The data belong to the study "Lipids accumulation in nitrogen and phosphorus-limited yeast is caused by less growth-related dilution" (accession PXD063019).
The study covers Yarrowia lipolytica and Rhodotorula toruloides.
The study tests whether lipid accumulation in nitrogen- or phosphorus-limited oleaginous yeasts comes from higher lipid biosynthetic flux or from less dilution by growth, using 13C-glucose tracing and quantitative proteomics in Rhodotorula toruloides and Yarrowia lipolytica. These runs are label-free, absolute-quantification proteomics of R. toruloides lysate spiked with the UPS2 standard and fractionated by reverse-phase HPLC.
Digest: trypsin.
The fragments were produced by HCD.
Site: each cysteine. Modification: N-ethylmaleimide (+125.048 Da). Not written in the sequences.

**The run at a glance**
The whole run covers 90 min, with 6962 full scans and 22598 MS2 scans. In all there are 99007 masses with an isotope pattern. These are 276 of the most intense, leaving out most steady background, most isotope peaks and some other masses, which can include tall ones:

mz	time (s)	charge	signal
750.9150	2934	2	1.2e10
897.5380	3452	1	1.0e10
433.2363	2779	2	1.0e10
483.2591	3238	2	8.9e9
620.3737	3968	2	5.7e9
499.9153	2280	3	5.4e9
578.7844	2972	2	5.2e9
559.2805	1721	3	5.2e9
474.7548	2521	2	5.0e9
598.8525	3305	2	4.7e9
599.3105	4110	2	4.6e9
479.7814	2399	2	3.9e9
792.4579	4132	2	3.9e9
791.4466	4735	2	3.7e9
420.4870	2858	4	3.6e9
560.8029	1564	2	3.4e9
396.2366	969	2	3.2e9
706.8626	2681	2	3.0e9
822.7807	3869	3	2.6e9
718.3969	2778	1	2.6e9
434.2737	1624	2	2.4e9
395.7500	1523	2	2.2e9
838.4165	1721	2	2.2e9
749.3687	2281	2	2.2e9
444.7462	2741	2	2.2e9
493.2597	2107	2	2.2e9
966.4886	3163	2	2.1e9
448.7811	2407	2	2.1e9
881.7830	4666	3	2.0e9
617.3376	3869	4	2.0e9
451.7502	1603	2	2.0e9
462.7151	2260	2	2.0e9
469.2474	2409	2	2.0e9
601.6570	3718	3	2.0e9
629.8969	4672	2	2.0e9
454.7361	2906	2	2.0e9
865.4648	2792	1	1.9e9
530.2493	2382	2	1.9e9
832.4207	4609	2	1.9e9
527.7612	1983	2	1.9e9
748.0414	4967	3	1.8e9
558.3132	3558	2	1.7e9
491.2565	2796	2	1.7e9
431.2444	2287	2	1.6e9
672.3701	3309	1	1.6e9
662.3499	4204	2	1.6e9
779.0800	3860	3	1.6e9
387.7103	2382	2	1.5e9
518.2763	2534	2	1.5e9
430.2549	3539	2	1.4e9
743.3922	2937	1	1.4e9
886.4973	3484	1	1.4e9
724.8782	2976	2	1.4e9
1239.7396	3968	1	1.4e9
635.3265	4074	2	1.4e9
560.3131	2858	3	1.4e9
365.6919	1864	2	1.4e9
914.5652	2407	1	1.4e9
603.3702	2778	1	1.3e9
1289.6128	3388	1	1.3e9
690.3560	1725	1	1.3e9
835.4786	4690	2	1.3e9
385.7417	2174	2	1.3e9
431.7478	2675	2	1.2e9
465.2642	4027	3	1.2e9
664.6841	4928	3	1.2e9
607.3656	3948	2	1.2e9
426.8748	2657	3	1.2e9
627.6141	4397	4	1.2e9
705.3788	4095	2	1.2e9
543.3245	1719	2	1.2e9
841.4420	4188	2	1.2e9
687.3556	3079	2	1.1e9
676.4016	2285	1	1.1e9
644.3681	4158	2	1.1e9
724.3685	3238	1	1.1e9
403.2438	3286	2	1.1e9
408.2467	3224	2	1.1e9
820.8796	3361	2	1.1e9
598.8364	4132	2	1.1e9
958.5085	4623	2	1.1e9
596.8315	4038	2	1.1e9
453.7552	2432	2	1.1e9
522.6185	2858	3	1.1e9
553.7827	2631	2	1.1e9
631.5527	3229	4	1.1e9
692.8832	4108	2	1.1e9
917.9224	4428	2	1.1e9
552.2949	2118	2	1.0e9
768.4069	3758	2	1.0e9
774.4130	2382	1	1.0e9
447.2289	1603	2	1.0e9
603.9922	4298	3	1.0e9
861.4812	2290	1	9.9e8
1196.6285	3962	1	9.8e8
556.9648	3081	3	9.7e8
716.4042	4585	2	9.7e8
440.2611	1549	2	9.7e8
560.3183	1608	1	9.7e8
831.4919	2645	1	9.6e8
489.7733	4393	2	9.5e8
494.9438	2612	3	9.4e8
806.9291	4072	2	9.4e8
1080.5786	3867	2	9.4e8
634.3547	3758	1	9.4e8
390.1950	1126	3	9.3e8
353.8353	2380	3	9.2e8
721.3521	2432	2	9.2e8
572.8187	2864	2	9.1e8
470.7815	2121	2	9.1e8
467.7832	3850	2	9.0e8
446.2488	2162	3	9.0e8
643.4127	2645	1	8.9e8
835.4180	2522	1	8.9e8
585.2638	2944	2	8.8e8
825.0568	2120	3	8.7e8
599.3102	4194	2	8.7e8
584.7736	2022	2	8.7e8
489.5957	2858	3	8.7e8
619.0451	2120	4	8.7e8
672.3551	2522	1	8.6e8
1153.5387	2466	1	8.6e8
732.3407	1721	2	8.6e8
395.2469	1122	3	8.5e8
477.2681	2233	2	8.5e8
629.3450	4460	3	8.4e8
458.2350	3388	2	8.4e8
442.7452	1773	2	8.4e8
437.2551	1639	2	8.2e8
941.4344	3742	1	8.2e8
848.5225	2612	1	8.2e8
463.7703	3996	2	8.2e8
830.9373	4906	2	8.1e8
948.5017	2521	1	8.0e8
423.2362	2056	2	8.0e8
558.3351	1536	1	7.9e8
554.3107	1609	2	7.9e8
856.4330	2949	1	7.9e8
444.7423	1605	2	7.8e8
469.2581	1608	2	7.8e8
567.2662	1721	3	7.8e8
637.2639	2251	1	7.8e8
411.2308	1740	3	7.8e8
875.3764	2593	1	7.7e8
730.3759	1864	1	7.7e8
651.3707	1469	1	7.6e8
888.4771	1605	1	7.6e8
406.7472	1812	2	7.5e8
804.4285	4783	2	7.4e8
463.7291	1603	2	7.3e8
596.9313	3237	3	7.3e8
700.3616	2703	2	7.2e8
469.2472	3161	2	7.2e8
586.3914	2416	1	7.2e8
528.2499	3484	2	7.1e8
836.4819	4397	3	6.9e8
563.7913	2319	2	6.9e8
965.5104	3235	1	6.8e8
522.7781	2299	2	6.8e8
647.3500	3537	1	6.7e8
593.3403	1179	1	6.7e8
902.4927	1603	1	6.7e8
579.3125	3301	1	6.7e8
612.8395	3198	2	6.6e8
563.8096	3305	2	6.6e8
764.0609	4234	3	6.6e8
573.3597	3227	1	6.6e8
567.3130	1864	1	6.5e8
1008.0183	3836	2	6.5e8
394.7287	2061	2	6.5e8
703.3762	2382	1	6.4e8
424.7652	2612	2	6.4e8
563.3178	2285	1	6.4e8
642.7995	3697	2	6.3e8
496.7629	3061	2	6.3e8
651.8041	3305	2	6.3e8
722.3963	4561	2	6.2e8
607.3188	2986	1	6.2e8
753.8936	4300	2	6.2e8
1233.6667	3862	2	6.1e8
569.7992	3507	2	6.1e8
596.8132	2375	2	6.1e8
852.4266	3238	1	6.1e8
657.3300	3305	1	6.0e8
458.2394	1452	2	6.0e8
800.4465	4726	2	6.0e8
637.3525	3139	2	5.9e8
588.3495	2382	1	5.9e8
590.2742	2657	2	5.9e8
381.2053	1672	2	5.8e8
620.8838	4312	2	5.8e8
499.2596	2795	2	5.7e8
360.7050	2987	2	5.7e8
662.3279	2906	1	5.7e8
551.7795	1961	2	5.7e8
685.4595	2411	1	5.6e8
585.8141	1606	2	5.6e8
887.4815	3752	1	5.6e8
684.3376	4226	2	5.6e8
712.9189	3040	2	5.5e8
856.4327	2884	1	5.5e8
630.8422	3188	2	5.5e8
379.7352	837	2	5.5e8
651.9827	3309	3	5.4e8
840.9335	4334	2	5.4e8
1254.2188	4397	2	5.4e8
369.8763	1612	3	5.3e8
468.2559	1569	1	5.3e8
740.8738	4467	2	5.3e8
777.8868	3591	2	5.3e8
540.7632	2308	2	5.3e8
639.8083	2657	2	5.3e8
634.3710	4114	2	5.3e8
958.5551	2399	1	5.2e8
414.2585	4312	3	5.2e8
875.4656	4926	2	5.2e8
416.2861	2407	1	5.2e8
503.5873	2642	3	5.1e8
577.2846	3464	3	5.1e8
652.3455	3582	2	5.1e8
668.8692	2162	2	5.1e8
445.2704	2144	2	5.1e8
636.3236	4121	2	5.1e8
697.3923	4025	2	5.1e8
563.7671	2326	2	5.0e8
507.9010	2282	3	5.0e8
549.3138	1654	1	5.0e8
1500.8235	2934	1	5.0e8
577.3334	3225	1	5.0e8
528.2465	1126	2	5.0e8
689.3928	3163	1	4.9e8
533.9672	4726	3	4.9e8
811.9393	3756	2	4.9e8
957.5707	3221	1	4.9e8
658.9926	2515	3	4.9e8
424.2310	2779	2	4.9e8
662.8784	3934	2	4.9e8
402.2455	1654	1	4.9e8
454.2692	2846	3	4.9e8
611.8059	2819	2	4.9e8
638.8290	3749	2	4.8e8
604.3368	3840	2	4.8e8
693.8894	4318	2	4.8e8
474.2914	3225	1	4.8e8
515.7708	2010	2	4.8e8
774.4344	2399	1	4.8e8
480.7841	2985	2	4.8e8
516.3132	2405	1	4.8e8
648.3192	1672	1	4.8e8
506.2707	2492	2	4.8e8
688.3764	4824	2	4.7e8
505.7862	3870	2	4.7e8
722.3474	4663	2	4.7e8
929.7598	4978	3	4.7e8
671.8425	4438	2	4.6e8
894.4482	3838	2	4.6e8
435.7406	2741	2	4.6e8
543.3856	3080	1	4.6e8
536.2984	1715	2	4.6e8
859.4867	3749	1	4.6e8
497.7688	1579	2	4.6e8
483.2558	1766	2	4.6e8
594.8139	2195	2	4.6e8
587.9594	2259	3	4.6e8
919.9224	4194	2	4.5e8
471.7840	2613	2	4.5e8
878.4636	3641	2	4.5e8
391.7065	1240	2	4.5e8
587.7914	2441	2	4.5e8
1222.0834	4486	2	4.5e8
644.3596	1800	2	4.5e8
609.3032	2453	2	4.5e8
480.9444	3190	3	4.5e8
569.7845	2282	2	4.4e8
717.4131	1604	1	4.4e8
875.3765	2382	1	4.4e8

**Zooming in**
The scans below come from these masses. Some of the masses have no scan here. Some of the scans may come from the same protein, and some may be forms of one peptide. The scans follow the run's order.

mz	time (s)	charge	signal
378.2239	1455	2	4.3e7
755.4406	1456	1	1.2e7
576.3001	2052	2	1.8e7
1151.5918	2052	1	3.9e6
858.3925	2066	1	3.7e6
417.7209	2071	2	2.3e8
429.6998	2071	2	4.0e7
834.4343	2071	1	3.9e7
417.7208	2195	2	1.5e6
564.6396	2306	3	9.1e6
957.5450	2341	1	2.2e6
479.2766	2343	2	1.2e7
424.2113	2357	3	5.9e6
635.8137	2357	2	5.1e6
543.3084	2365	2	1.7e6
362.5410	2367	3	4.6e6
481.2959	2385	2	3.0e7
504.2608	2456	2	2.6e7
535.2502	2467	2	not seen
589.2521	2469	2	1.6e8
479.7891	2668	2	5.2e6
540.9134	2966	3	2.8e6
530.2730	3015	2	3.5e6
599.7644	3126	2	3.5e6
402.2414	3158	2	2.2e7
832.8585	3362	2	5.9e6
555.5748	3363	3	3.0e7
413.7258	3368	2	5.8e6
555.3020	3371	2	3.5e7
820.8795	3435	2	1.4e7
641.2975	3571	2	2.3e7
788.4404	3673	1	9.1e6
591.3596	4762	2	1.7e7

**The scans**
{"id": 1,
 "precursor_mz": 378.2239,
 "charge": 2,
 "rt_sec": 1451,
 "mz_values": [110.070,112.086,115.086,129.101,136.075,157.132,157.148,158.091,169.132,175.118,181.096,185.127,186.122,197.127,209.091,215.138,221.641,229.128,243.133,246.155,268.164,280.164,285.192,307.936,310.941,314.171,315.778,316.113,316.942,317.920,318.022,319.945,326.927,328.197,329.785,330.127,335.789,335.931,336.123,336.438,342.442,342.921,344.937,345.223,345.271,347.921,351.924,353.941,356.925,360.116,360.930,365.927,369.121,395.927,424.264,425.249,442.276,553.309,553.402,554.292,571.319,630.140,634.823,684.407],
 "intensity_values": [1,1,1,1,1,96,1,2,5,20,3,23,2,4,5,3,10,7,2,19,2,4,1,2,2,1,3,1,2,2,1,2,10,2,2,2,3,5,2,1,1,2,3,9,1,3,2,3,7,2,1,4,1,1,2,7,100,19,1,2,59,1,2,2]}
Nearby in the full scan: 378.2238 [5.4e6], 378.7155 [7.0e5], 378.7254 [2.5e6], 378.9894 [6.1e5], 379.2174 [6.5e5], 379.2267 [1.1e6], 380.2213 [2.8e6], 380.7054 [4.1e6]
Fragment annotation: 112.086 (imm(R-NH3)) | 157.132 (a2) | 158.091 (y1-NH3) | 169.132 (internal PV-CO) | 175.118 (y1) | 185.127 (b2) | 197.127 (internal PV) | 215.138 (internal IE-CO) | 221.641 (y4++) | 229.128 (y2-NH3) | 243.133 (internal IE) | 246.155 (y2) | 268.164 (internal PVA) | 314.171 (b3) | 328.197 (y3-NH3) | 345.223 (y3) | 424.264 (y4-H2O) | 425.249 (y4-NH3) | 442.276 (y4) | 553.309 (y5-H2O) | 554.292 (y5-NH3) | 571.319 (y5) | 684.407 (y6)
Peptide: AIEPVAR (confidence 0.99)

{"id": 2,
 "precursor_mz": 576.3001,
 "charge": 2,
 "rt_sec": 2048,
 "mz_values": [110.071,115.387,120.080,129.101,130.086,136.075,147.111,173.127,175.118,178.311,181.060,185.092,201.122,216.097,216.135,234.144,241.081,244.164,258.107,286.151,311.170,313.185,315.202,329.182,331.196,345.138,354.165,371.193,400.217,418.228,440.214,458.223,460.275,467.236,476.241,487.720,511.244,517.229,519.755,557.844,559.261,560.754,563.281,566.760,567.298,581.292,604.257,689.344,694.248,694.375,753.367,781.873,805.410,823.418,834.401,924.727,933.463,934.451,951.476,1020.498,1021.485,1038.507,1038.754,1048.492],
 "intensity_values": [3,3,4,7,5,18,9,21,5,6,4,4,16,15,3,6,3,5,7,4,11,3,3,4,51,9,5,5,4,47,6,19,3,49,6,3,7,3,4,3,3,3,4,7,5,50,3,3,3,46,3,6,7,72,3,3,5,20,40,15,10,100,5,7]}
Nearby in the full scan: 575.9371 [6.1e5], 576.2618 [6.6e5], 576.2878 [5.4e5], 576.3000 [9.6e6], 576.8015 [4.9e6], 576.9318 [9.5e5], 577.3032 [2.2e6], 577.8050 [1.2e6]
Fragment annotation: 129.101 (y1-H2O) | 130.086 (y1-NH3) | 136.075 (imm(Y)) | 147.111 (y1) | 173.127 (a2) | 185.092 (internal SP) | 201.122 (b2) | 216.097 (internal SQ) | 216.135 (y2-H2O) | 234.144 (y2) | 258.107 (internal QE) | 311.170 (b3-H2O) | 313.185 (y3-H2O) | 329.182 (b3) | 331.196 (y3) | 345.138 (internal SQE) | 371.193 (internal QEL) | 400.217 (y4-H2O) | 418.228 (y4) | 440.214 (b4-H2O) | 458.223 (b4) | 467.236 (y8-H2O++) | 476.241 (y8++) | 511.244 (y9-NH3++) | 519.755 (y9++) | 563.281 (y5-H2O) | 567.298 (precursor-H2O++) | 581.292 (y5) | 694.375 (y6) | 805.410 (y7-H2O) | 823.418 (y7) | 933.463 (y8-H2O) | 934.451 (y8-NH3) | 951.476 (y8) | 1020.498 (y9-H2O) | 1021.485 (y9-NH3) | 1038.507 (y9)
Peptide: ISQELYSPSK (confidence 0.99)

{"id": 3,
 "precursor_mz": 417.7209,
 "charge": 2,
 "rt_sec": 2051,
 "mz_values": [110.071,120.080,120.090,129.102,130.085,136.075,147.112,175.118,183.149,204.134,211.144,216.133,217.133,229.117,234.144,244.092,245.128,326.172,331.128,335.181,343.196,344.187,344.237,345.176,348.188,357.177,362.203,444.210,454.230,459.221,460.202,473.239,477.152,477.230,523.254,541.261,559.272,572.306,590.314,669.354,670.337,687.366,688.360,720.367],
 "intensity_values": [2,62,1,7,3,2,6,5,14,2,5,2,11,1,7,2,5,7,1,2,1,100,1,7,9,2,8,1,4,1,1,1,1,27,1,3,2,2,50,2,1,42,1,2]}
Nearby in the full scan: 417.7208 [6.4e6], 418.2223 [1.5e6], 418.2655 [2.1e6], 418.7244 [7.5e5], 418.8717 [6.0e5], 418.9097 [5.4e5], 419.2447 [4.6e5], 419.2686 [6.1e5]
Fragment annotation: 120.080 (imm(F)) | 129.102 (y1-H2O) | 130.085 (y1-NH3) | 147.112 (y1) | 183.149 (internal PL-CO) | 211.144 (internal PL) | 216.133 (y2-H2O) | 217.133 (a2) | 229.117 (internal LD) | 234.144 (y2) | 244.092 (internal DQ) | 245.128 (b2) | 326.172 (internal PLD) | 335.181 (y6-H2O++) | 344.187 (y6++) | 345.176 (y3-NH3) | 357.177 (internal LDQ) | 362.203 (y3) | 444.210 (internal LDQS) | 454.230 (internal PLDQ) | 459.221 (y4-H2O) | 460.202 (y4-NH3) | 473.239 (b4) | 477.230 (y4) | 541.261 (internal PLDQS) | 572.306 (y5-H2O) | 590.314 (y5) | 669.354 (y6-H2O) | 670.337 (y6-NH3) | 687.366 (y6)
Peptide: FPLDQSK (confidence 0.99)

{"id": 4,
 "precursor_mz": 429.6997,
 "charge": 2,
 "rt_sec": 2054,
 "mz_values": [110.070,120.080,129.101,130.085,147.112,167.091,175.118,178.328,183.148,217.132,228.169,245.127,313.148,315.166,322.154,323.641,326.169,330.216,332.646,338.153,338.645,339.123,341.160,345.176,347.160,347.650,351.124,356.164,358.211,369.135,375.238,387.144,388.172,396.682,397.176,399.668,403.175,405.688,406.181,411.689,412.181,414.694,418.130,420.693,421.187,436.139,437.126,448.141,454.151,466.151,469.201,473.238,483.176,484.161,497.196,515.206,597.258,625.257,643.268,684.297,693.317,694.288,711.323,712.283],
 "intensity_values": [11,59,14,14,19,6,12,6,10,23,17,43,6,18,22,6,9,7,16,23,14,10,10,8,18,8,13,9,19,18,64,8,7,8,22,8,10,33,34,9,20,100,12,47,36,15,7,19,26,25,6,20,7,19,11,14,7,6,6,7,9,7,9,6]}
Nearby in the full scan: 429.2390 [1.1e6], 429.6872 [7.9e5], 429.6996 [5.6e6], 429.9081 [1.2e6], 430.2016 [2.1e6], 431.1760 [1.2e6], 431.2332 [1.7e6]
Compared with scan 3, this peptide measures about 23.96 Da heavier. The peaks in common include scan 3's b2 and y1. Moved by the same mass, divided by the ion's charge: that scan's b4 to 497.196, y6 to 711.323, y6++ to 356.164.
Fragment annotation: 120.080 (imm(F)) | 129.101 (y1-H2O) | 130.085 (y1-NH3) | 147.112 (y1) | 217.132 (a2) | 245.127 (b2) | 330.216 (a3) | 345.176 (y3-NH3) | 347.160 (y6-H2O++) | 347.650 (y6-NH3++) | 356.164 (y6++) | 358.211 (b3) | 420.693 (precursor-H2O++) | 421.187 (precursor-NH3++) | 469.201 (a4) | 483.176 (y4-H2O) | 484.161 (y4-NH3) | 497.196 (b4) | 597.258 (a5) | 625.257 (b5) | 693.317 (y6-H2O) | 711.323 (y6) | 712.283 (b6)
Peptide: FPLDQSK with an aluminium ion in place of three protons (+23.958 Da); the site is not settled (confidence 0.90)

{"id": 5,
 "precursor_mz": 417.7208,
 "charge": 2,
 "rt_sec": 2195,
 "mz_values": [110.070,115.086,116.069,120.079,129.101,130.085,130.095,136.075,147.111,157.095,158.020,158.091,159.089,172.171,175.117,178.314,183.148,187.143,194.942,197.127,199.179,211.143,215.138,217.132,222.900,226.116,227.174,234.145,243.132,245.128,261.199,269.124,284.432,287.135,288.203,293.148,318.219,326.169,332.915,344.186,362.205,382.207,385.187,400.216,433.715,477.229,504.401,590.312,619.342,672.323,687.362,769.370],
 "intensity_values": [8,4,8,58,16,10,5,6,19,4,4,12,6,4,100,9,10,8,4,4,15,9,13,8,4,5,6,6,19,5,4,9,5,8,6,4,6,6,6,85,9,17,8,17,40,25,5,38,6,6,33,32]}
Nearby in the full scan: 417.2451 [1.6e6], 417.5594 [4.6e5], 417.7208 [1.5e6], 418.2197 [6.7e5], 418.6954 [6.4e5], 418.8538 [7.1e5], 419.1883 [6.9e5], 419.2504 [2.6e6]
The same precursor as scan 3, but 2 min later. Shared peaks include that scan's b2, y1, y2, y3, y4, y5, y6 and y6++.
Fragment annotation: 120.079 (imm(F)) | 129.101 (y1-H2O) | 130.085 (y1-NH3) | 147.111 (y1) | 217.132 (a2) | 234.145 (y2) | 245.128 (b2) | 326.169 (internal PLD) | 344.186 (y6++) | 362.205 (y3) | 477.229 (y4) | 590.312 (y5) | 687.362 (y6)
Peptide: FPLDQSK (confidence 0.99)

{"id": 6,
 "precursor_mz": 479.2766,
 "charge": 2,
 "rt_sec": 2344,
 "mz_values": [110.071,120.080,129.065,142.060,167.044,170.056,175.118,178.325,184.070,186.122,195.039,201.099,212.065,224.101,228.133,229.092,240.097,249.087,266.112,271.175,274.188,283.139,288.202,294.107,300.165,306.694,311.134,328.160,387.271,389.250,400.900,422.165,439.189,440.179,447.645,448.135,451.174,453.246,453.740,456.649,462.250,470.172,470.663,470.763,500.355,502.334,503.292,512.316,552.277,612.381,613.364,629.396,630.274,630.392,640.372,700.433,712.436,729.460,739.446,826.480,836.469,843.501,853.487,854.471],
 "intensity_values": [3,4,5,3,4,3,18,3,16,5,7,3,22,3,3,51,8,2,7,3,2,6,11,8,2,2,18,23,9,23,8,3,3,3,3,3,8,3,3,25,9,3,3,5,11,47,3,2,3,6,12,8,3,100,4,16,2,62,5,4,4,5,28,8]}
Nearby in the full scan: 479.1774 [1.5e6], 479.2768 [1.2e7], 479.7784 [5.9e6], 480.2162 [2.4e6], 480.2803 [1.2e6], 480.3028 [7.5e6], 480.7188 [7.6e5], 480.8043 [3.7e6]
Fragment annotation: 175.118 (y1) | 201.099 (a2) | 212.065 (b2-NH3) | 228.133 (internal VQ) | 229.092 (b2) | 271.175 (y2-NH3) | 288.202 (y2) | 300.165 (a3) | 306.694 (y5-H2O++) | 311.134 (b3-NH3) | 328.160 (b3) | 389.250 (y3) | 439.189 (b4-NH3) | 470.763 (precursor-NH3++) | 502.334 (y4) | 552.277 (b5-NH3) | 612.381 (y5-H2O) | 613.364 (y5-NH3) | 630.392 (y5) | 712.436 (y6-NH3) | 729.460 (y6) | 826.480 (y7-NH3) | 843.501 (y7)
Peptide: NNVQLTIR (confidence 0.99)

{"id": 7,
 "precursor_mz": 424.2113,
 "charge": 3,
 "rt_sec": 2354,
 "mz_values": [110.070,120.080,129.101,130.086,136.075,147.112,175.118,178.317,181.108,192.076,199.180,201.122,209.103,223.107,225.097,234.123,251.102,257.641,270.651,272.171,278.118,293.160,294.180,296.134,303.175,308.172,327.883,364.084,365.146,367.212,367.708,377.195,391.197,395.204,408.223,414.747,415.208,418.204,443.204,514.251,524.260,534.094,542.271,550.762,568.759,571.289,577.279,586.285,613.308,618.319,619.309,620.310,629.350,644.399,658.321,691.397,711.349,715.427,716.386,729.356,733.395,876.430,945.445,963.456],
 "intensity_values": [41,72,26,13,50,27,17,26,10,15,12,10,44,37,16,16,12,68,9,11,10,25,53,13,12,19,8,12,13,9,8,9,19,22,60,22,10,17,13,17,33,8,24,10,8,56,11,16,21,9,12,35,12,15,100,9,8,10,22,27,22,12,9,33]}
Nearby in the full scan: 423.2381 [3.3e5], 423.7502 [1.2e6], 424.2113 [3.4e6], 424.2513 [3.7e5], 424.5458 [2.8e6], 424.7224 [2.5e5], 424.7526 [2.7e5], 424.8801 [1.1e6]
Fragment annotation: 110.070 (imm(H)) | 120.080 (imm(F)) | 129.101 (y1-H2O) | 130.086 (y1-NH3) | 136.075 (imm(Y)) | 147.112 (y1) | 181.108 (internal AH-CO) | 209.103 (internal AH) | 223.107 (internal SY-CO) | 225.097 (internal HS) | 251.102 (internal SY) | 294.180 (y2) | 296.134 (internal AHS) | 308.172 (b3) | 365.146 (internal SYN) | 367.212 (a4) | 377.195 (b4-H2O) | 391.197 (y3-NH3) | 395.204 (b4) | 408.223 (y3) | 418.204 (precursor-H2O+++) | 443.204 (internal AHSF) | 524.260 (b5-H2O) | 542.271 (b5) | 550.762 (y9++) | 571.289 (y4) | 577.279 (y10-H2O++) | 586.285 (y10++) | 613.308 (b6) | 658.321 (y5) | 711.349 (y6-H2O) | 729.356 (y6) | 876.430 (y7) | 945.445 (y8-H2O) | 963.456 (y8)
Peptide: VAHSFASYNFK (confidence 0.99)

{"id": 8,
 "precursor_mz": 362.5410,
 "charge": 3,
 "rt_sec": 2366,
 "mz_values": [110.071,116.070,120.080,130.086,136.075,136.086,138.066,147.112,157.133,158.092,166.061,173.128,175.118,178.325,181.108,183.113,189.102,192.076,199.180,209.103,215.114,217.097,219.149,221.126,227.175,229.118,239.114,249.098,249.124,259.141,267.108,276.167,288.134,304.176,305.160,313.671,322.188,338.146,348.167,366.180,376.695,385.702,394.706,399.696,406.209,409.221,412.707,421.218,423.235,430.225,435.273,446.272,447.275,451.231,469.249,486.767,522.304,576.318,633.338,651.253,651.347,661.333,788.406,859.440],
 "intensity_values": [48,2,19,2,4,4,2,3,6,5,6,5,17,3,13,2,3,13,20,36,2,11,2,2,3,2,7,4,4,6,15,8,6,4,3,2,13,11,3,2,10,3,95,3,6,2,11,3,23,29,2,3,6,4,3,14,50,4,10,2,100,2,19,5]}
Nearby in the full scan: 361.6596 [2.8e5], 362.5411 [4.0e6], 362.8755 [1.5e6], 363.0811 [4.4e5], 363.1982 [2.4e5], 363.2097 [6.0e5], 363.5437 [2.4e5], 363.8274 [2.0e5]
Fragment annotation: 110.071 (imm(H)) | 120.080 (imm(F)) | 158.092 (y1-NH3) | 175.118 (y1) | 181.108 (internal AH-CO) | 199.180 (a2) | 209.103 (internal AH) | 221.126 (internal FT-CO) | 227.175 (b2) | 229.118 (internal EV) | 239.114 (internal HE-CO) | 249.098 (internal HE-H2O) | 249.124 (internal FT) | 259.141 (y2-NH3) | 267.108 (internal HE) | 276.167 (y2) | 322.188 (internal LAH) | 338.146 (internal AHE) | 348.167 (internal HEV-H2O) | 366.180 (internal HEV) | 385.702 (y6-H2O++) | 394.706 (y6++) | 406.209 (y3-NH3) | 421.218 (y7-H2O++) | 423.235 (y3) | 430.225 (y7++) | 435.273 (b4) | 451.231 (internal LAHE) | 486.767 (y8++) | 522.304 (y4) | 633.338 (y5-H2O) | 651.347 (y5) | 788.406 (y6) | 859.440 (y7)
Peptide: LLAHEVFTR (confidence 0.99)

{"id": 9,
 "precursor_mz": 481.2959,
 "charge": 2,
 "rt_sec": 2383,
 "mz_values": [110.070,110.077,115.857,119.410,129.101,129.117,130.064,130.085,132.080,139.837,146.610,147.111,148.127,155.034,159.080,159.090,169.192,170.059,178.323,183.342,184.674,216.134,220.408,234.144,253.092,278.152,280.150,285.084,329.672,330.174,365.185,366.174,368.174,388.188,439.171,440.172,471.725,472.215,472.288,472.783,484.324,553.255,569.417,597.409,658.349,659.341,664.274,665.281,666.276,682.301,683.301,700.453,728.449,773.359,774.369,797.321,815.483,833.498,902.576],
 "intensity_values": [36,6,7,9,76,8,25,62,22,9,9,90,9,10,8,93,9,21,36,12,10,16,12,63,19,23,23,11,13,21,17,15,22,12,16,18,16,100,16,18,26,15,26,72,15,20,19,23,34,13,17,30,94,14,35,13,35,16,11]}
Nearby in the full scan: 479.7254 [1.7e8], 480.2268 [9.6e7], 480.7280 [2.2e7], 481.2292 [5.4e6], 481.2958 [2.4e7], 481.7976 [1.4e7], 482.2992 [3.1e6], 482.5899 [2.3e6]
Fragment annotation: 129.101 (y1-H2O) | 130.085 (y1-NH3) | 147.111 (y1) | 216.134 (y2-H2O) | 234.144 (y2) | 365.185 (y3) | 472.288 (precursor-H2O++) | 472.783 (precursor-NH3++) | 484.324 (b4) | 569.417 (a5) | 597.409 (b5) | 700.453 (a6) | 728.449 (b6) | 815.483 (b7)
Peptide: RLITIMSK (confidence 0.55)

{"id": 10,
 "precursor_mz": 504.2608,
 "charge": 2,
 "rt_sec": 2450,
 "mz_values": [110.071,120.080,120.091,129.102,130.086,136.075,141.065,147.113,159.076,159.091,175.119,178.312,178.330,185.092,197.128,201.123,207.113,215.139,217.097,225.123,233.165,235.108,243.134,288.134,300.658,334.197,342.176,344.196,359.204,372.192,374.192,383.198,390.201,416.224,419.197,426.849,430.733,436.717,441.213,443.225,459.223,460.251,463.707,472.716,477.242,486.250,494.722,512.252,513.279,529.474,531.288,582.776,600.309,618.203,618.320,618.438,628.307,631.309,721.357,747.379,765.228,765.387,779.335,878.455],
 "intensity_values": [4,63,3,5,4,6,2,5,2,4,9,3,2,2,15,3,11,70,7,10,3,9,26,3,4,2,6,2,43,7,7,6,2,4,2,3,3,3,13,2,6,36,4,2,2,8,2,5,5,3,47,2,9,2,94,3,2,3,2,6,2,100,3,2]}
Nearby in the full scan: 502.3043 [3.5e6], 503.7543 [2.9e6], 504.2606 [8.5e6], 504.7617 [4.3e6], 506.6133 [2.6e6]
Fragment annotation: 120.080 (imm(F)) | 141.065 (internal SA-H2O) | 159.076 (internal SA) | 175.119 (y1) | 185.092 (internal PS) | 207.113 (internal FS-CO) | 215.139 (a2) | 217.097 (internal FS-H2O) | 225.123 (b2-H2O) | 235.108 (internal FS) | 243.134 (b2) | 300.658 (y6-H2O++) | 342.176 (y3-NH3) | 359.204 (y3) | 372.192 (b3-H2O) | 374.192 (y7-H2O++) | 383.198 (y7++) | 390.201 (b3) | 430.733 (y8-H2O++) | 443.225 (y4-NH3) | 459.223 (b4-H2O) | 460.251 (y4) | 513.279 (y5-H2O) | 531.288 (y5) | 600.309 (y6-H2O) | 618.320 (y6) | 631.309 (b6-H2O) | 747.379 (y7-H2O) | 765.387 (y7)
Peptide: ELFSATPSR (confidence 0.99)

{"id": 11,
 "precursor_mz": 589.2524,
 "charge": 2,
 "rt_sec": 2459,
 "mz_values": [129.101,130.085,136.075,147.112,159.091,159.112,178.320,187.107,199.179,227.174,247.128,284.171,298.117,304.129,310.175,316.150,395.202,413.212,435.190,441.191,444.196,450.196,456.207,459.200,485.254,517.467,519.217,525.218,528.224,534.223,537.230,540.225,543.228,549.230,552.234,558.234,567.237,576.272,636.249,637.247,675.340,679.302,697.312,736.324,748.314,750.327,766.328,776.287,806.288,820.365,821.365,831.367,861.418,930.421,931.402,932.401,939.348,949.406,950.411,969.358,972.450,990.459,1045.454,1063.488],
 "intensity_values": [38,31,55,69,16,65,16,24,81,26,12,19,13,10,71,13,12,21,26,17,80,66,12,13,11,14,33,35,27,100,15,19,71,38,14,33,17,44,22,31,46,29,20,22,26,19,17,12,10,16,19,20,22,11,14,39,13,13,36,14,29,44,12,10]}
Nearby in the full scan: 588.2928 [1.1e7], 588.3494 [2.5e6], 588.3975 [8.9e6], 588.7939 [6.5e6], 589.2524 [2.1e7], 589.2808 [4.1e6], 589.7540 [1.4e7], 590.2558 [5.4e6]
Fragment annotation: -
Peptide: not identified

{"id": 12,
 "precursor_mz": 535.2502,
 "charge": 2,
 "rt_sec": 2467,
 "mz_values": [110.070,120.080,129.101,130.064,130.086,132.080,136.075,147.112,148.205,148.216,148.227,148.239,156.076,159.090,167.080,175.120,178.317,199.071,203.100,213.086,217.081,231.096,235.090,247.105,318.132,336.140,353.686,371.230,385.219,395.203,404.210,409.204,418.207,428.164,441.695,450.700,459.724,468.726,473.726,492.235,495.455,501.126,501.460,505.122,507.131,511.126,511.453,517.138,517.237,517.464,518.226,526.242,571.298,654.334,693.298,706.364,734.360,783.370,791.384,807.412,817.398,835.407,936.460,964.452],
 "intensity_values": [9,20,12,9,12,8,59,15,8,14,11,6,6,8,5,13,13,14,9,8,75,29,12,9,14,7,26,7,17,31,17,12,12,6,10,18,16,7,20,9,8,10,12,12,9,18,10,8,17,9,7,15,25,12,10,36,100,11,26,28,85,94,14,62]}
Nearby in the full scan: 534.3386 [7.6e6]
Fragment annotation: 136.075 (imm(Y)) | 159.090 (imm(W)) | 203.100 (internal TE-CO) | 213.086 (internal TE-H2O) | 217.081 (y2-H2O) | 231.096 (internal TE) | 235.090 (y2) | 318.132 (y3-H2O) | 336.140 (y3) | 385.219 (b3) | 409.204 (b6-H2O++) | 418.207 (b6++) | 473.726 (b7-H2O++) | 526.242 (precursor-H2O++) | 571.298 (b4) | 706.364 (a5) | 734.360 (b5) | 807.412 (a6) | 817.398 (b6-H2O) | 835.407 (b6) | 936.460 (a7) | 964.452 (b7)
Peptide: LRDWYTES (confidence 0.95)

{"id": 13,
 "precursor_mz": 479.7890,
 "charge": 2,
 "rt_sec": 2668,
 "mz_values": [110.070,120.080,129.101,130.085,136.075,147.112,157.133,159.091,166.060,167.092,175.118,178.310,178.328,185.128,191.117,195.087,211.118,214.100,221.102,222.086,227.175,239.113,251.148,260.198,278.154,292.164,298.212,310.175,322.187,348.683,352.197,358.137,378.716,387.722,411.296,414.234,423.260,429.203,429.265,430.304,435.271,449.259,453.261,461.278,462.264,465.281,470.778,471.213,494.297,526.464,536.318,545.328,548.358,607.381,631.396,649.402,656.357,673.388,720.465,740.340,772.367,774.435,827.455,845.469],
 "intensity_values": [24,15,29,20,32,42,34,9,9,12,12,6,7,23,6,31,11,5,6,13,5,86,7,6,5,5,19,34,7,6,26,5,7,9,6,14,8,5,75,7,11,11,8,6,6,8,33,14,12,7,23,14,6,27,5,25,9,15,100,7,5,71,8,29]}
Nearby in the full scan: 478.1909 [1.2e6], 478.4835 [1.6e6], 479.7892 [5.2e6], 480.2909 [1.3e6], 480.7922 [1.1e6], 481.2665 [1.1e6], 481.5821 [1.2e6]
Fragment annotation: 110.070 (imm(H)) | 129.101 (y1-H2O) | 130.085 (y1-NH3) | 136.075 (imm(Y)) | 147.112 (y1) | 211.118 (a2) | 221.102 (b2-H2O) | 227.175 (internal LL) | 239.113 (b2) | 251.148 (internal HL) | 292.164 (y2-H2O) | 298.212 (internal LLA) | 310.175 (y2) | 352.197 (b3) | 411.296 (internal LLAL) | 423.260 (y3) | 429.265 (y7++) | 435.271 (internal HLLA) | 461.278 (internal LALY) | 465.281 (b4) | 494.297 (y4) | 536.318 (b5) | 607.381 (y5) | 631.396 (b6-H2O) | 649.402 (b6) | 720.465 (y6)
Peptide: THLLALYK (confidence 0.99)
Probably co-isolated: LATQDGLLK/2 at m/z 479.78, with 185.128 (b2) | 260.198 (y2) | 414.234 (b4) | 430.304 (y4) | 545.328 (y5) | 673.388 (y6) | 774.435 (y7) | 845.469 (y8)

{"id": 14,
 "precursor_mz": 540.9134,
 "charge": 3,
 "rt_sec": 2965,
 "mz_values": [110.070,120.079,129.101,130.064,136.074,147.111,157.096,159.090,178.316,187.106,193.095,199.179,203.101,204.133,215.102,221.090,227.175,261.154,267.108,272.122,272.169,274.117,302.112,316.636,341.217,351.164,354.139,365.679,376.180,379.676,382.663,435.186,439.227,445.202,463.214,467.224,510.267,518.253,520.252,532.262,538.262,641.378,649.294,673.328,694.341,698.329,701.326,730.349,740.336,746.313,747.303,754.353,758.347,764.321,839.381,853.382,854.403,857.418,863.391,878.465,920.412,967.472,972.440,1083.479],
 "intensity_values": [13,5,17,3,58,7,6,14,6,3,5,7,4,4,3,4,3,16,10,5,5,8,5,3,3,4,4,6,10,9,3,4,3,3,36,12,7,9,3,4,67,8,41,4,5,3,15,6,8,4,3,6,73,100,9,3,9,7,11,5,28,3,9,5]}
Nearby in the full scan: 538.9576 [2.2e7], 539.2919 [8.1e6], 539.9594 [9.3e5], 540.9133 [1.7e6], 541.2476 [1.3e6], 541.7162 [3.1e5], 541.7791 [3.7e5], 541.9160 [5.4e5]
Fragment annotation: 110.070 (imm(H)) | 129.101 (y1-H2O) | 136.074 (imm(Y)) | 147.111 (y1) | 157.096 (internal GV) | 159.090 (imm(W)) | 187.106 (y2-NH3) | 193.095 (internal YG-CO) | 204.133 (y2) | 215.102 (internal VD) | 221.090 (internal YG) | 261.154 (y3) | 267.108 (b2) | 272.122 (internal GVD) | 274.117 (internal WS) | 302.112 (internal DW) | 316.636 (y6-NH3++) | 351.164 (b6++) | 354.139 (b3) | 376.180 (y4) | 379.676 (b7++) | 382.663 (y7++) | 435.186 (internal YGVD) | 439.227 (a4) | 445.202 (y5-H2O) | 463.214 (y5) | 467.224 (b4) | 510.267 (a5) | 520.252 (b5-H2O) | 538.262 (b5) | 649.294 (y6) | 673.328 (a6) | 701.326 (b6) | 730.349 (a7) | 740.336 (b7-H2O) | 746.313 (y7-H2O) | 747.303 (y7-NH3) | 758.347 (b7) | 764.321 (y7) | 857.418 (b8) | 863.391 (y8) | 920.412 (y9) | 972.440 (b9) | 1083.479 (y10)
Peptide: HESLAYGVDWSDGGK (confidence 0.99)

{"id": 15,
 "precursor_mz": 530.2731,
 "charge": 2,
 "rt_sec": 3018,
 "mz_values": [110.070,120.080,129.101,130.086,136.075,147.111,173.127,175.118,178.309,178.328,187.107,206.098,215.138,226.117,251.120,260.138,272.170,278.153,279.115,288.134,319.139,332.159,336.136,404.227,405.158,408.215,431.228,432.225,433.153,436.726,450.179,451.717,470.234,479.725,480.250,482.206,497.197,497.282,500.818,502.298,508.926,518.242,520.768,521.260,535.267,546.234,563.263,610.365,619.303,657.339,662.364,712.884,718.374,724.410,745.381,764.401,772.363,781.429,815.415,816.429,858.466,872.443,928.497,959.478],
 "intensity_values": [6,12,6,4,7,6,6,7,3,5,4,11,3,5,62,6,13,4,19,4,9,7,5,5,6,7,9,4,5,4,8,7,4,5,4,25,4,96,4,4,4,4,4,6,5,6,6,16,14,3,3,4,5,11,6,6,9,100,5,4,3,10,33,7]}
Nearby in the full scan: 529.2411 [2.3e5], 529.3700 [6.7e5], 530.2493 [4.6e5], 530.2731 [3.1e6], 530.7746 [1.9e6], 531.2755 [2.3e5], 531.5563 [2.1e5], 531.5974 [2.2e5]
Fragment annotation: 120.080 (imm(F)) | 175.118 (y1) | 226.117 (internal PQ) | 251.120 (a2) | 272.170 (y2) | 279.115 (b2) | 319.139 (internal FGN) | 336.136 (b3) | 432.225 (internal FGNL) | 433.153 (b4-NH3) | 450.179 (b4) | 497.282 (y4) | 535.267 (a5) | 546.234 (b5-NH3) | 563.263 (b5) | 610.365 (y5) | 724.410 (y6) | 764.401 (y7-NH3) | 781.429 (y7) | 928.497 (y8)
Peptide: MFGNLPQPR (confidence 0.99)

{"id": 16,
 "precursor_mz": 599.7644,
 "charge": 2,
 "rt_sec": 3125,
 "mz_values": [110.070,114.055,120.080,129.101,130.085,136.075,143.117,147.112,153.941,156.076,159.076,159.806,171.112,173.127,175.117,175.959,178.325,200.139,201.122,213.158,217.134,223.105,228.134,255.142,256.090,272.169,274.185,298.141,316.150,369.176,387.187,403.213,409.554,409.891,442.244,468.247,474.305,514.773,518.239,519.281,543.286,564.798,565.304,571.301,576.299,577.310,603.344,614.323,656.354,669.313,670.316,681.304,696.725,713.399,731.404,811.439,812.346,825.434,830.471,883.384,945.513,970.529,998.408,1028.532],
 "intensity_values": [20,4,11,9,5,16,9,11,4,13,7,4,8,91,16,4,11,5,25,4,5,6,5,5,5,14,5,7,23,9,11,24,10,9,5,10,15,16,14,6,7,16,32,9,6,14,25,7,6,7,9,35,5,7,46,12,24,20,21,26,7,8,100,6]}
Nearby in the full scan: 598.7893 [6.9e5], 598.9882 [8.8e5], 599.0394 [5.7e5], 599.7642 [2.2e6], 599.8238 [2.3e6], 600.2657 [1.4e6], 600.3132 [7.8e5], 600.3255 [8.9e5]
Fragment annotation: 136.075 (imm(Y)) | 173.127 (a2) | 175.117 (y1) | 201.122 (b2) | 255.142 (y2-NH3) | 272.169 (y2) | 298.141 (b3-H2O) | 316.150 (b3) | 369.176 (b4-H2O) | 387.187 (b4) | 403.213 (y3) | 518.239 (y4) | 681.304 (b6) | 812.346 (y6) | 883.384 (y7) | 998.408 (y8)
Peptide: SIDAMYDMPR (confidence 0.99)

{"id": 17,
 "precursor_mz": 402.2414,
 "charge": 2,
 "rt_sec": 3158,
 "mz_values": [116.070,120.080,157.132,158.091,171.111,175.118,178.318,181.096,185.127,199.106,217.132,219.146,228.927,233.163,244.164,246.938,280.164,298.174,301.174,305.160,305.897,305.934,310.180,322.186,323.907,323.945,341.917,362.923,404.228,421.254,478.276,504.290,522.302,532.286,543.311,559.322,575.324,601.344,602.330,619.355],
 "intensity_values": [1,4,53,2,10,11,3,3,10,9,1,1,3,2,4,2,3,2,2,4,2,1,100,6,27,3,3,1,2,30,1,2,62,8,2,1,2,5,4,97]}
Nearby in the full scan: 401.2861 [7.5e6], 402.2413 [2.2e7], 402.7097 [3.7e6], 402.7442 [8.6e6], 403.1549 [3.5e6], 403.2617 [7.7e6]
Fragment annotation: 120.080 (imm(F)) | 157.132 (a2) | 158.091 (y1-NH3) | 171.111 (internal PT-CO) | 175.118 (y1) | 181.096 (internal PT-H2O) | 185.127 (b2) | 199.106 (internal PT) | 280.164 (internal PTV-H2O) | 298.174 (internal PTV) | 301.174 (y5-H2O++) | 305.160 (y2-NH3) | 310.180 (y5++) | 322.186 (y2) | 404.228 (y3-NH3) | 421.254 (y3) | 504.290 (y4-H2O) | 522.302 (y4) | 601.344 (y5-H2O) | 602.330 (y5-NH3) | 619.355 (y5)
Peptide: ALPTVFR (confidence 0.90)

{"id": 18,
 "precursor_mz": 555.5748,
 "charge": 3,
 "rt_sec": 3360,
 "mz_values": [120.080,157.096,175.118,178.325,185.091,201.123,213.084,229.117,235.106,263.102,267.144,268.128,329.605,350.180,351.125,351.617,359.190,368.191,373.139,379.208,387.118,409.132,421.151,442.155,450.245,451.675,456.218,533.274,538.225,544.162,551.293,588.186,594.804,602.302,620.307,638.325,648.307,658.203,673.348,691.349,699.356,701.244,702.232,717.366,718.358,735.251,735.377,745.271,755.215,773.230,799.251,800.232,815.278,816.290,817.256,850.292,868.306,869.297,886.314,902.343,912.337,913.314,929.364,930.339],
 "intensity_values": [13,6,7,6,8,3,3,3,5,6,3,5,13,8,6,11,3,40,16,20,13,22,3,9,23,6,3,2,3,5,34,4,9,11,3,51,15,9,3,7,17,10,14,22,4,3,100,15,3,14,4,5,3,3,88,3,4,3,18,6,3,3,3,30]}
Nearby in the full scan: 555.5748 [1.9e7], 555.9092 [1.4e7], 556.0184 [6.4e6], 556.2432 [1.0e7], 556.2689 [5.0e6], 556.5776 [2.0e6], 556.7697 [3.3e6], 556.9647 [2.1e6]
Fragment annotation: 120.080 (imm(F)) | 157.096 (internal PS-CO) | 175.118 (y1) | 185.091 (internal PS) | 201.123 (internal DI-CO) | 229.117 (internal DI) | 235.106 (a2) | 263.102 (b2) | 267.144 (y5-H2O++) | 359.190 (y7-H2O++) | 368.191 (y7++) | 379.208 (y3) | 450.245 (y4) | 551.293 (y5) | 588.186 (b5) | 620.307 (y6-H2O) | 638.325 (y6) | 702.232 (b6) | 717.366 (y7-H2O) | 735.377 (y7) | 799.251 (b7-H2O) | 800.232 (b7-NH3) | 817.256 (b7) | 902.343 (a8) | 912.337 (b8-H2O) | 913.314 (b8-NH3) | 930.339 (b8)
Peptide: FDATENDIPSTAGFR plus an aluminium ion in place of three protons (+23.958 Da), site not determined (confidence 0.90)

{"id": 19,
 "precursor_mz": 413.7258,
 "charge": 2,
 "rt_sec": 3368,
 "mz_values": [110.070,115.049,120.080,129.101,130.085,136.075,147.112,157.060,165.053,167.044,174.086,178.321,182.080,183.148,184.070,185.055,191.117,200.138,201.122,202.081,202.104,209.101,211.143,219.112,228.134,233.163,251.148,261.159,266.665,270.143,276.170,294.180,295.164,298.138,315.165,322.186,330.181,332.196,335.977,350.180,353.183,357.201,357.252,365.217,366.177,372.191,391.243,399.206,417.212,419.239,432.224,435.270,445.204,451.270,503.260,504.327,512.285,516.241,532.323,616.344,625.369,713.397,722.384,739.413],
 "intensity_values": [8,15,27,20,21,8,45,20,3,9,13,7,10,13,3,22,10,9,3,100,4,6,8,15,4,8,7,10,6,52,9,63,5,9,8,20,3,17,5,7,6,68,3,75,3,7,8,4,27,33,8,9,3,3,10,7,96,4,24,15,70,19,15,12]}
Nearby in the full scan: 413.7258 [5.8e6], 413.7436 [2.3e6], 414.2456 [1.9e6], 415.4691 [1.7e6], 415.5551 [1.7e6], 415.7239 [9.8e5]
Fragment annotation: 120.080 (imm(F)) | 129.101 (y1-H2O) | 130.085 (y1-NH3) | 147.112 (y1) | 174.086 (a2) | 184.070 (b2-H2O) | 185.055 (b2-NH3) | 191.117 (internal FA-CO) | 200.138 (internal NI-CO) | 202.081 (b2) | 219.112 (internal FA) | 228.134 (internal NI) | 233.163 (internal IF-CO) | 261.159 (internal IF) | 276.170 (y2-H2O) | 294.180 (y2) | 298.138 (b3-NH3) | 315.165 (b3) | 332.196 (internal IFA) | 365.217 (y3) | 366.177 (internal FAF) | 445.204 (b4-NH3) | 512.285 (y4) | 516.241 (b5-NH3) | 625.369 (y5) | 722.384 (y6-NH3) | 739.413 (y6)
Peptide: SNIFAFK (confidence 0.99)

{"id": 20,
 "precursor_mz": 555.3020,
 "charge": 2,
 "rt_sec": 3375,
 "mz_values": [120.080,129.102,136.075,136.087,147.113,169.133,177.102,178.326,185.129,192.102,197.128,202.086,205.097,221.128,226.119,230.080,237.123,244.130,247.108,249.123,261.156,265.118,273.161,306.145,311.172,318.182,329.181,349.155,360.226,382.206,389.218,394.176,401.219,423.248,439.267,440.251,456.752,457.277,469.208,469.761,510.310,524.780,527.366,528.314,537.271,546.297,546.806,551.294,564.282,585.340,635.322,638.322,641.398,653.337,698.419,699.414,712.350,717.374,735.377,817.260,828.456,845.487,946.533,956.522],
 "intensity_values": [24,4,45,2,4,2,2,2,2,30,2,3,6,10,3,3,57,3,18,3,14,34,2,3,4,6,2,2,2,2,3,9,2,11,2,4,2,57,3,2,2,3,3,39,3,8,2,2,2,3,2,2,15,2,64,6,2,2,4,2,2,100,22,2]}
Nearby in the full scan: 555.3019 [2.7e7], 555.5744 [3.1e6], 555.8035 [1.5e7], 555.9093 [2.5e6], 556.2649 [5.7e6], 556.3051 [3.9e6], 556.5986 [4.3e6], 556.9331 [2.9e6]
Fragment annotation: 120.080 (imm(F)) | 129.102 (y1-H2O) | 136.075 (imm(Y)) | 147.113 (y1) | 169.133 (internal PV-CO) | 177.102 (internal FG-CO) | 185.129 (internal LA) | 197.128 (internal PV) | 205.097 (internal FG) | 221.128 (internal TF-CO) | 237.123 (a2) | 244.130 (y2-NH3) | 247.108 (b2-H2O) | 249.123 (internal TF) | 261.156 (y2) | 265.118 (b2) | 306.145 (internal TFG) | 311.172 (internal PVN) | 318.182 (internal FGL) | 360.226 (y3) | 382.206 (internal APVN) | 389.218 (internal FGLA) | 394.176 (b3-H2O) | 423.248 (y8++) | 439.267 (y4-H2O) | 440.251 (y4-NH3) | 457.277 (y4) | 469.208 (b4) | 528.314 (y5) | 546.297 (precursor-H2O++) | 564.282 (b5-H2O) | 635.322 (b6-H2O) | 641.398 (y6) | 698.419 (y7) | 828.456 (y8-NH3) | 845.487 (y8) | 946.533 (y9)
Peptide: YTFGLAPVNK (confidence 0.99)

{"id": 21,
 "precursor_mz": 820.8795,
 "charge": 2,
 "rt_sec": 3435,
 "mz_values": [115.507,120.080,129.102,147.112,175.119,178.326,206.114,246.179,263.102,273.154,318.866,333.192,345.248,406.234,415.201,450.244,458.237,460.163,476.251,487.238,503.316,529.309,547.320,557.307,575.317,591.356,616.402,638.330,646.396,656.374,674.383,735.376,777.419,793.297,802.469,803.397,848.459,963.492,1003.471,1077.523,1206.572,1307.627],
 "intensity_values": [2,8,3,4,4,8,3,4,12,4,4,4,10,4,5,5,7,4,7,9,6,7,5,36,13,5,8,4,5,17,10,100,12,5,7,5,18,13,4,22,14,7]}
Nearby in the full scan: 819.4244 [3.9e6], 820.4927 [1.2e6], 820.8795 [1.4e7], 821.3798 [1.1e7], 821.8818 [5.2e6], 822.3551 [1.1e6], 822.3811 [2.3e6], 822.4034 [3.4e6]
Relative to scan 18, the neutral mass is about 23.96 Da lighter. Shared peaks include scan 18's b2, y1, y4, y6 and y7. Moved by the same mass: scan 18's b7 to 793.297.
Fragment annotation: 120.080 (imm(F)) | 175.119 (y1) | 263.102 (b2) | 450.244 (y4) | 460.163 (internal TEND) | 638.330 (y6) | 735.376 (y7) | 793.297 (b7) | 848.459 (y8) | 963.492 (y9) | 1077.523 (y10) | 1206.572 (y11) | 1307.627 (y12)
Peptide: FDATENDIPSTAGFR (confidence 0.99)

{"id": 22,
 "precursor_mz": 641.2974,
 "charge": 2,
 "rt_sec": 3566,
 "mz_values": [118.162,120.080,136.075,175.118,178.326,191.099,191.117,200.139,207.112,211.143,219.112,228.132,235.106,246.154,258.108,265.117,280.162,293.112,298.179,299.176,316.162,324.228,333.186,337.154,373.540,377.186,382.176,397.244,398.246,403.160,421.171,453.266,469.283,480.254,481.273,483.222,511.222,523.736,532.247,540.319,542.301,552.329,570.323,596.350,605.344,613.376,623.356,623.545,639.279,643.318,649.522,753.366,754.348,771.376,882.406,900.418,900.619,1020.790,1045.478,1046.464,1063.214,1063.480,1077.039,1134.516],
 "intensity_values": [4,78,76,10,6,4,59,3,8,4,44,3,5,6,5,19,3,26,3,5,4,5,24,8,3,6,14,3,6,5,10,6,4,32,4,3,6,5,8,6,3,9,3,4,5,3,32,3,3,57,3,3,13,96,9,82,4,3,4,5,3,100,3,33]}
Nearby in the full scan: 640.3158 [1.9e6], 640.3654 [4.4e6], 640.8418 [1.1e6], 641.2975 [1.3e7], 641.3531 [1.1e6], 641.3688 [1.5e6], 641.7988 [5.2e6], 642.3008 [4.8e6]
Fragment annotation: 120.080 (imm(F)) | 136.075 (imm(Y)) | 175.118 (y1) | 191.117 (a2) | 207.112 (internal AY-CO) | 219.112 (b2) | 235.106 (internal AY) | 246.154 (y2) | 258.108 (internal EQ) | 265.117 (internal YE-CO) | 293.112 (internal YE) | 316.162 (y3-NH3) | 333.186 (y3) | 377.186 (y6-H2O++) | 382.176 (b3) | 403.160 (internal YEQ-H2O) | 421.171 (internal YEQ) | 480.254 (y4) | 483.222 (a4) | 511.222 (b4) | 523.736 (y8-NH3++) | 532.247 (y8++) | 639.279 (b5) | 643.318 (y5) | 753.366 (y6-H2O) | 754.348 (y6-NH3) | 771.376 (y6) | 882.406 (y7-H2O) | 900.418 (y7) | 1045.478 (y8-H2O) | 1046.464 (y8-NH3) | 1063.480 (y8) | 1134.516 (y9)
Peptide: FAYEQYFSAR (confidence 0.99)

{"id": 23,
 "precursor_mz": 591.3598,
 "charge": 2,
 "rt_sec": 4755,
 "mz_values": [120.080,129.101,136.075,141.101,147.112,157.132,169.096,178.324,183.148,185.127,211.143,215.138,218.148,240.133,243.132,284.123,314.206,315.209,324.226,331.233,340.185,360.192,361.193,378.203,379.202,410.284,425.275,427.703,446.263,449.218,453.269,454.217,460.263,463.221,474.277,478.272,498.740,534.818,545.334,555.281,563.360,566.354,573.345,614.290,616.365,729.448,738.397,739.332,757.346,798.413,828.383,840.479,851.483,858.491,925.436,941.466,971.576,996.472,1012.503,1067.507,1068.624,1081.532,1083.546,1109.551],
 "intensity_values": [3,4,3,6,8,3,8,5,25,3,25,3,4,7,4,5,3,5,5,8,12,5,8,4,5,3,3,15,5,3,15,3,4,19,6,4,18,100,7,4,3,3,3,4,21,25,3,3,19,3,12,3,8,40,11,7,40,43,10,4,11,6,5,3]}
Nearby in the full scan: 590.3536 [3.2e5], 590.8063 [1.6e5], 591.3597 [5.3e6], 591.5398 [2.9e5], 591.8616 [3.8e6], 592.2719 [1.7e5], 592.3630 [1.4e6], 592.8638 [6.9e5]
Fragment annotation: 129.101 (y1-H2O) | 147.112 (y1) | 157.132 (internal IA-CO) | 183.148 (a2) | 185.127 (internal IA) | 211.143 (b2) | 215.138 (internal LE-CO) | 218.148 (y2) | 243.132 (internal LE) | 314.206 (y3-NH3) | 324.226 (b3) | 331.233 (y3) | 340.185 (internal PLE) | 425.275 (a4) | 446.263 (y4) | 453.269 (b4) | 534.818 (y10++) | 545.334 (y5) | 566.354 (b5) | 616.365 (y6) | 729.448 (y7) | 840.479 (y8-H2O) | 851.483 (b8) | 858.491 (y8) | 971.576 (y9) | 1068.624 (y10)
Peptide: LPLEIAVDLAK (confidence 0.99)

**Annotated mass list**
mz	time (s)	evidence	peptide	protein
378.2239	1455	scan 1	AIEPVAR	Protein disulfide-isomerase (A0A0K3CT26)
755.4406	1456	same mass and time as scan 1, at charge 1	AIEPVAR	Protein disulfide-isomerase (A0A0K3CT26)
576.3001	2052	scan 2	ISQELYSPSK	BY PROTMAP: gi|472587509|gb|EMS25005.1| cohesin complex subunit SA-1/2 [Rhodosporidium toruloides NP11] gi|647398558|emb|CDR42575.1| RHTO0S07e01508g1_1 [Rhodosporidium toruloides] (A0A0K3CDJ1)
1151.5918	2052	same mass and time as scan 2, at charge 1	ISQELYSPSK	BY PROTMAP: gi|472587509|gb|EMS25005.1| cohesin complex subunit SA-1/2 [Rhodosporidium toruloides NP11] gi|647398558|emb|CDR42575.1| RHTO0S07e01508g1_1 [Rhodosporidium toruloides] (A0A0K3CDJ1)
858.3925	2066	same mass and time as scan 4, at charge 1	FPLDQSK, carrying an aluminium ion in place of three protons (+23.958 Da) at an undetermined site	Protein disulfide-isomerase (A0A0K3CT26)
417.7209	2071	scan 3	FPLDQSK	Protein disulfide-isomerase (A0A0K3CT26)
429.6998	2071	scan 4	FPLDQSK plus an aluminium ion in place of three protons (+23.958 Da), site not determined	Protein disulfide-isomerase (A0A0K3CT26)
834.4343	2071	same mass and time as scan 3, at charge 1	FPLDQSK	Protein disulfide-isomerase (A0A0K3CT26)
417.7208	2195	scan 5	FPLDQSK	Protein disulfide-isomerase (A0A0K3CT26)
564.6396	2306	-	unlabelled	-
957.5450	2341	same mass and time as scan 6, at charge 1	NNVQLTIR	Mannosyl-oligosaccharide glucosidase (A0A0K3CJP7)
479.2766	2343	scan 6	NNVQLTIR	Mannosyl-oligosaccharide glucosidase (A0A0K3CJP7)
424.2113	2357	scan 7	VAHSFASYNFK	Complex 1 LYR protein domain-containing protein (A0A0K3CMS8)
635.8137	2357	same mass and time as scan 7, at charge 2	VAHSFASYNFK	Complex 1 LYR protein domain-containing protein (A0A0K3CMS8)
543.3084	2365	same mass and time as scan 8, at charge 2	LLAHEVFTR	RNA helicase (A0A0K3C944)
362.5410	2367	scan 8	LLAHEVFTR	RNA helicase (A0A0K3C944)
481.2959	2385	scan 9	RLITIMSK (uncertain)	BY PROTMAP: gi|472587509|gb|EMS25005.1| cohesin complex subunit SA-1/2 [Rhodosporidium toruloides NP11] gi|647398558|emb|CDR42575.1| RHTO0S07e01508g1_1 [Rhodosporidium toruloides] (A0A0K3CDJ1), if the peptide is right
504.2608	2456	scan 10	ELFSATPSR	Mannosyl-oligosaccharide glucosidase (A0A0K3CJP7)
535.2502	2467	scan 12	LRDWYTES	Complex 1 LYR protein domain-containing protein (A0A0K3CMS8)
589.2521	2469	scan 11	unlabelled	-
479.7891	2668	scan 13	THLLALYK	Complex 1 LYR protein domain-containing protein (A0A0K3CMS8)
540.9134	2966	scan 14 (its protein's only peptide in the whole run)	HESLAYGVDWSDGGK	methylated diphthine methylhydrolase (A0A2T0A496) (rests on one peptide)
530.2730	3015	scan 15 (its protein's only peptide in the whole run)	MFGNLPQPR	RNA methyltransferase (A0A0K3CLD8) (rests on one peptide)
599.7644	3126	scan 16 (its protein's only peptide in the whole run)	SIDAMYDMPR	FGENESH: predicted gene_14.215 protein (A0A0K3CMD4) (rests on one peptide)
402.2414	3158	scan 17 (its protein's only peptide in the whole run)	ALPTVFR	RNA helicase (A0A0K3CAT6) (rests on one peptide)
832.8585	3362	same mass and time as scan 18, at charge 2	FDATENDIPSTAGFR with an aluminium ion in place of three protons (+23.958 Da); the site is not settled	Protein disulfide-isomerase (A0A0K3CT26)
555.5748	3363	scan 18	FDATENDIPSTAGFR, carrying an aluminium ion in place of three protons (+23.958 Da) at an undetermined site	Protein disulfide-isomerase (A0A0K3CT26)
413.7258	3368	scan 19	SNIFAFK	RNA helicase (A0A0K3C944)
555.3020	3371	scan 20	YTFGLAPVNK	RNA helicase (A0A0K3C944)
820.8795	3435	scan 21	FDATENDIPSTAGFR	Protein disulfide-isomerase (A0A0K3CT26)
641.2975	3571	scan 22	FAYEQYFSAR	RNA helicase (A0A0K3C944)
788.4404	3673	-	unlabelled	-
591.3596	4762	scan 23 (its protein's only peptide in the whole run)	LPLEIAVDLAK	RHTO0S17e03554g1_1 (A0A061BMY3) (rests on one peptide)

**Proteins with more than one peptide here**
- Scans 1, 3, 4, 5, 18 and 21: 3 peptides of Protein disulfide-isomerase (FGENESH: predicted gene_13.52, A0A0K3CT26). These scans cover residues 316-322, 366-372 and 464-478 of its 795 residues.
- Scans 6 and 10: 2 peptides of Mannosyl-oligosaccharide glucosidase (FGENESH: predicted gene_11.256, A0A0K3CJP7). These scans cover residues 111-118 and 392-400 of its 808 residues.
- Scans 7, 12 and 13: 3 peptides of Complex 1 LYR protein domain-containing protein (FGENESH: predicted gene_8.187, A0A0K3CMS8). These scans cover residues 27-34, 39-49 and 116-123 of its 184 residues.
- Scans 8, 19, 20 and 22: 4 peptides of RNA helicase (FGENESH: predicted gene_2.433, A0A0K3C944). These scans cover residues 249-258, 297-305, 442-448 and 661-670 of its 817 residues.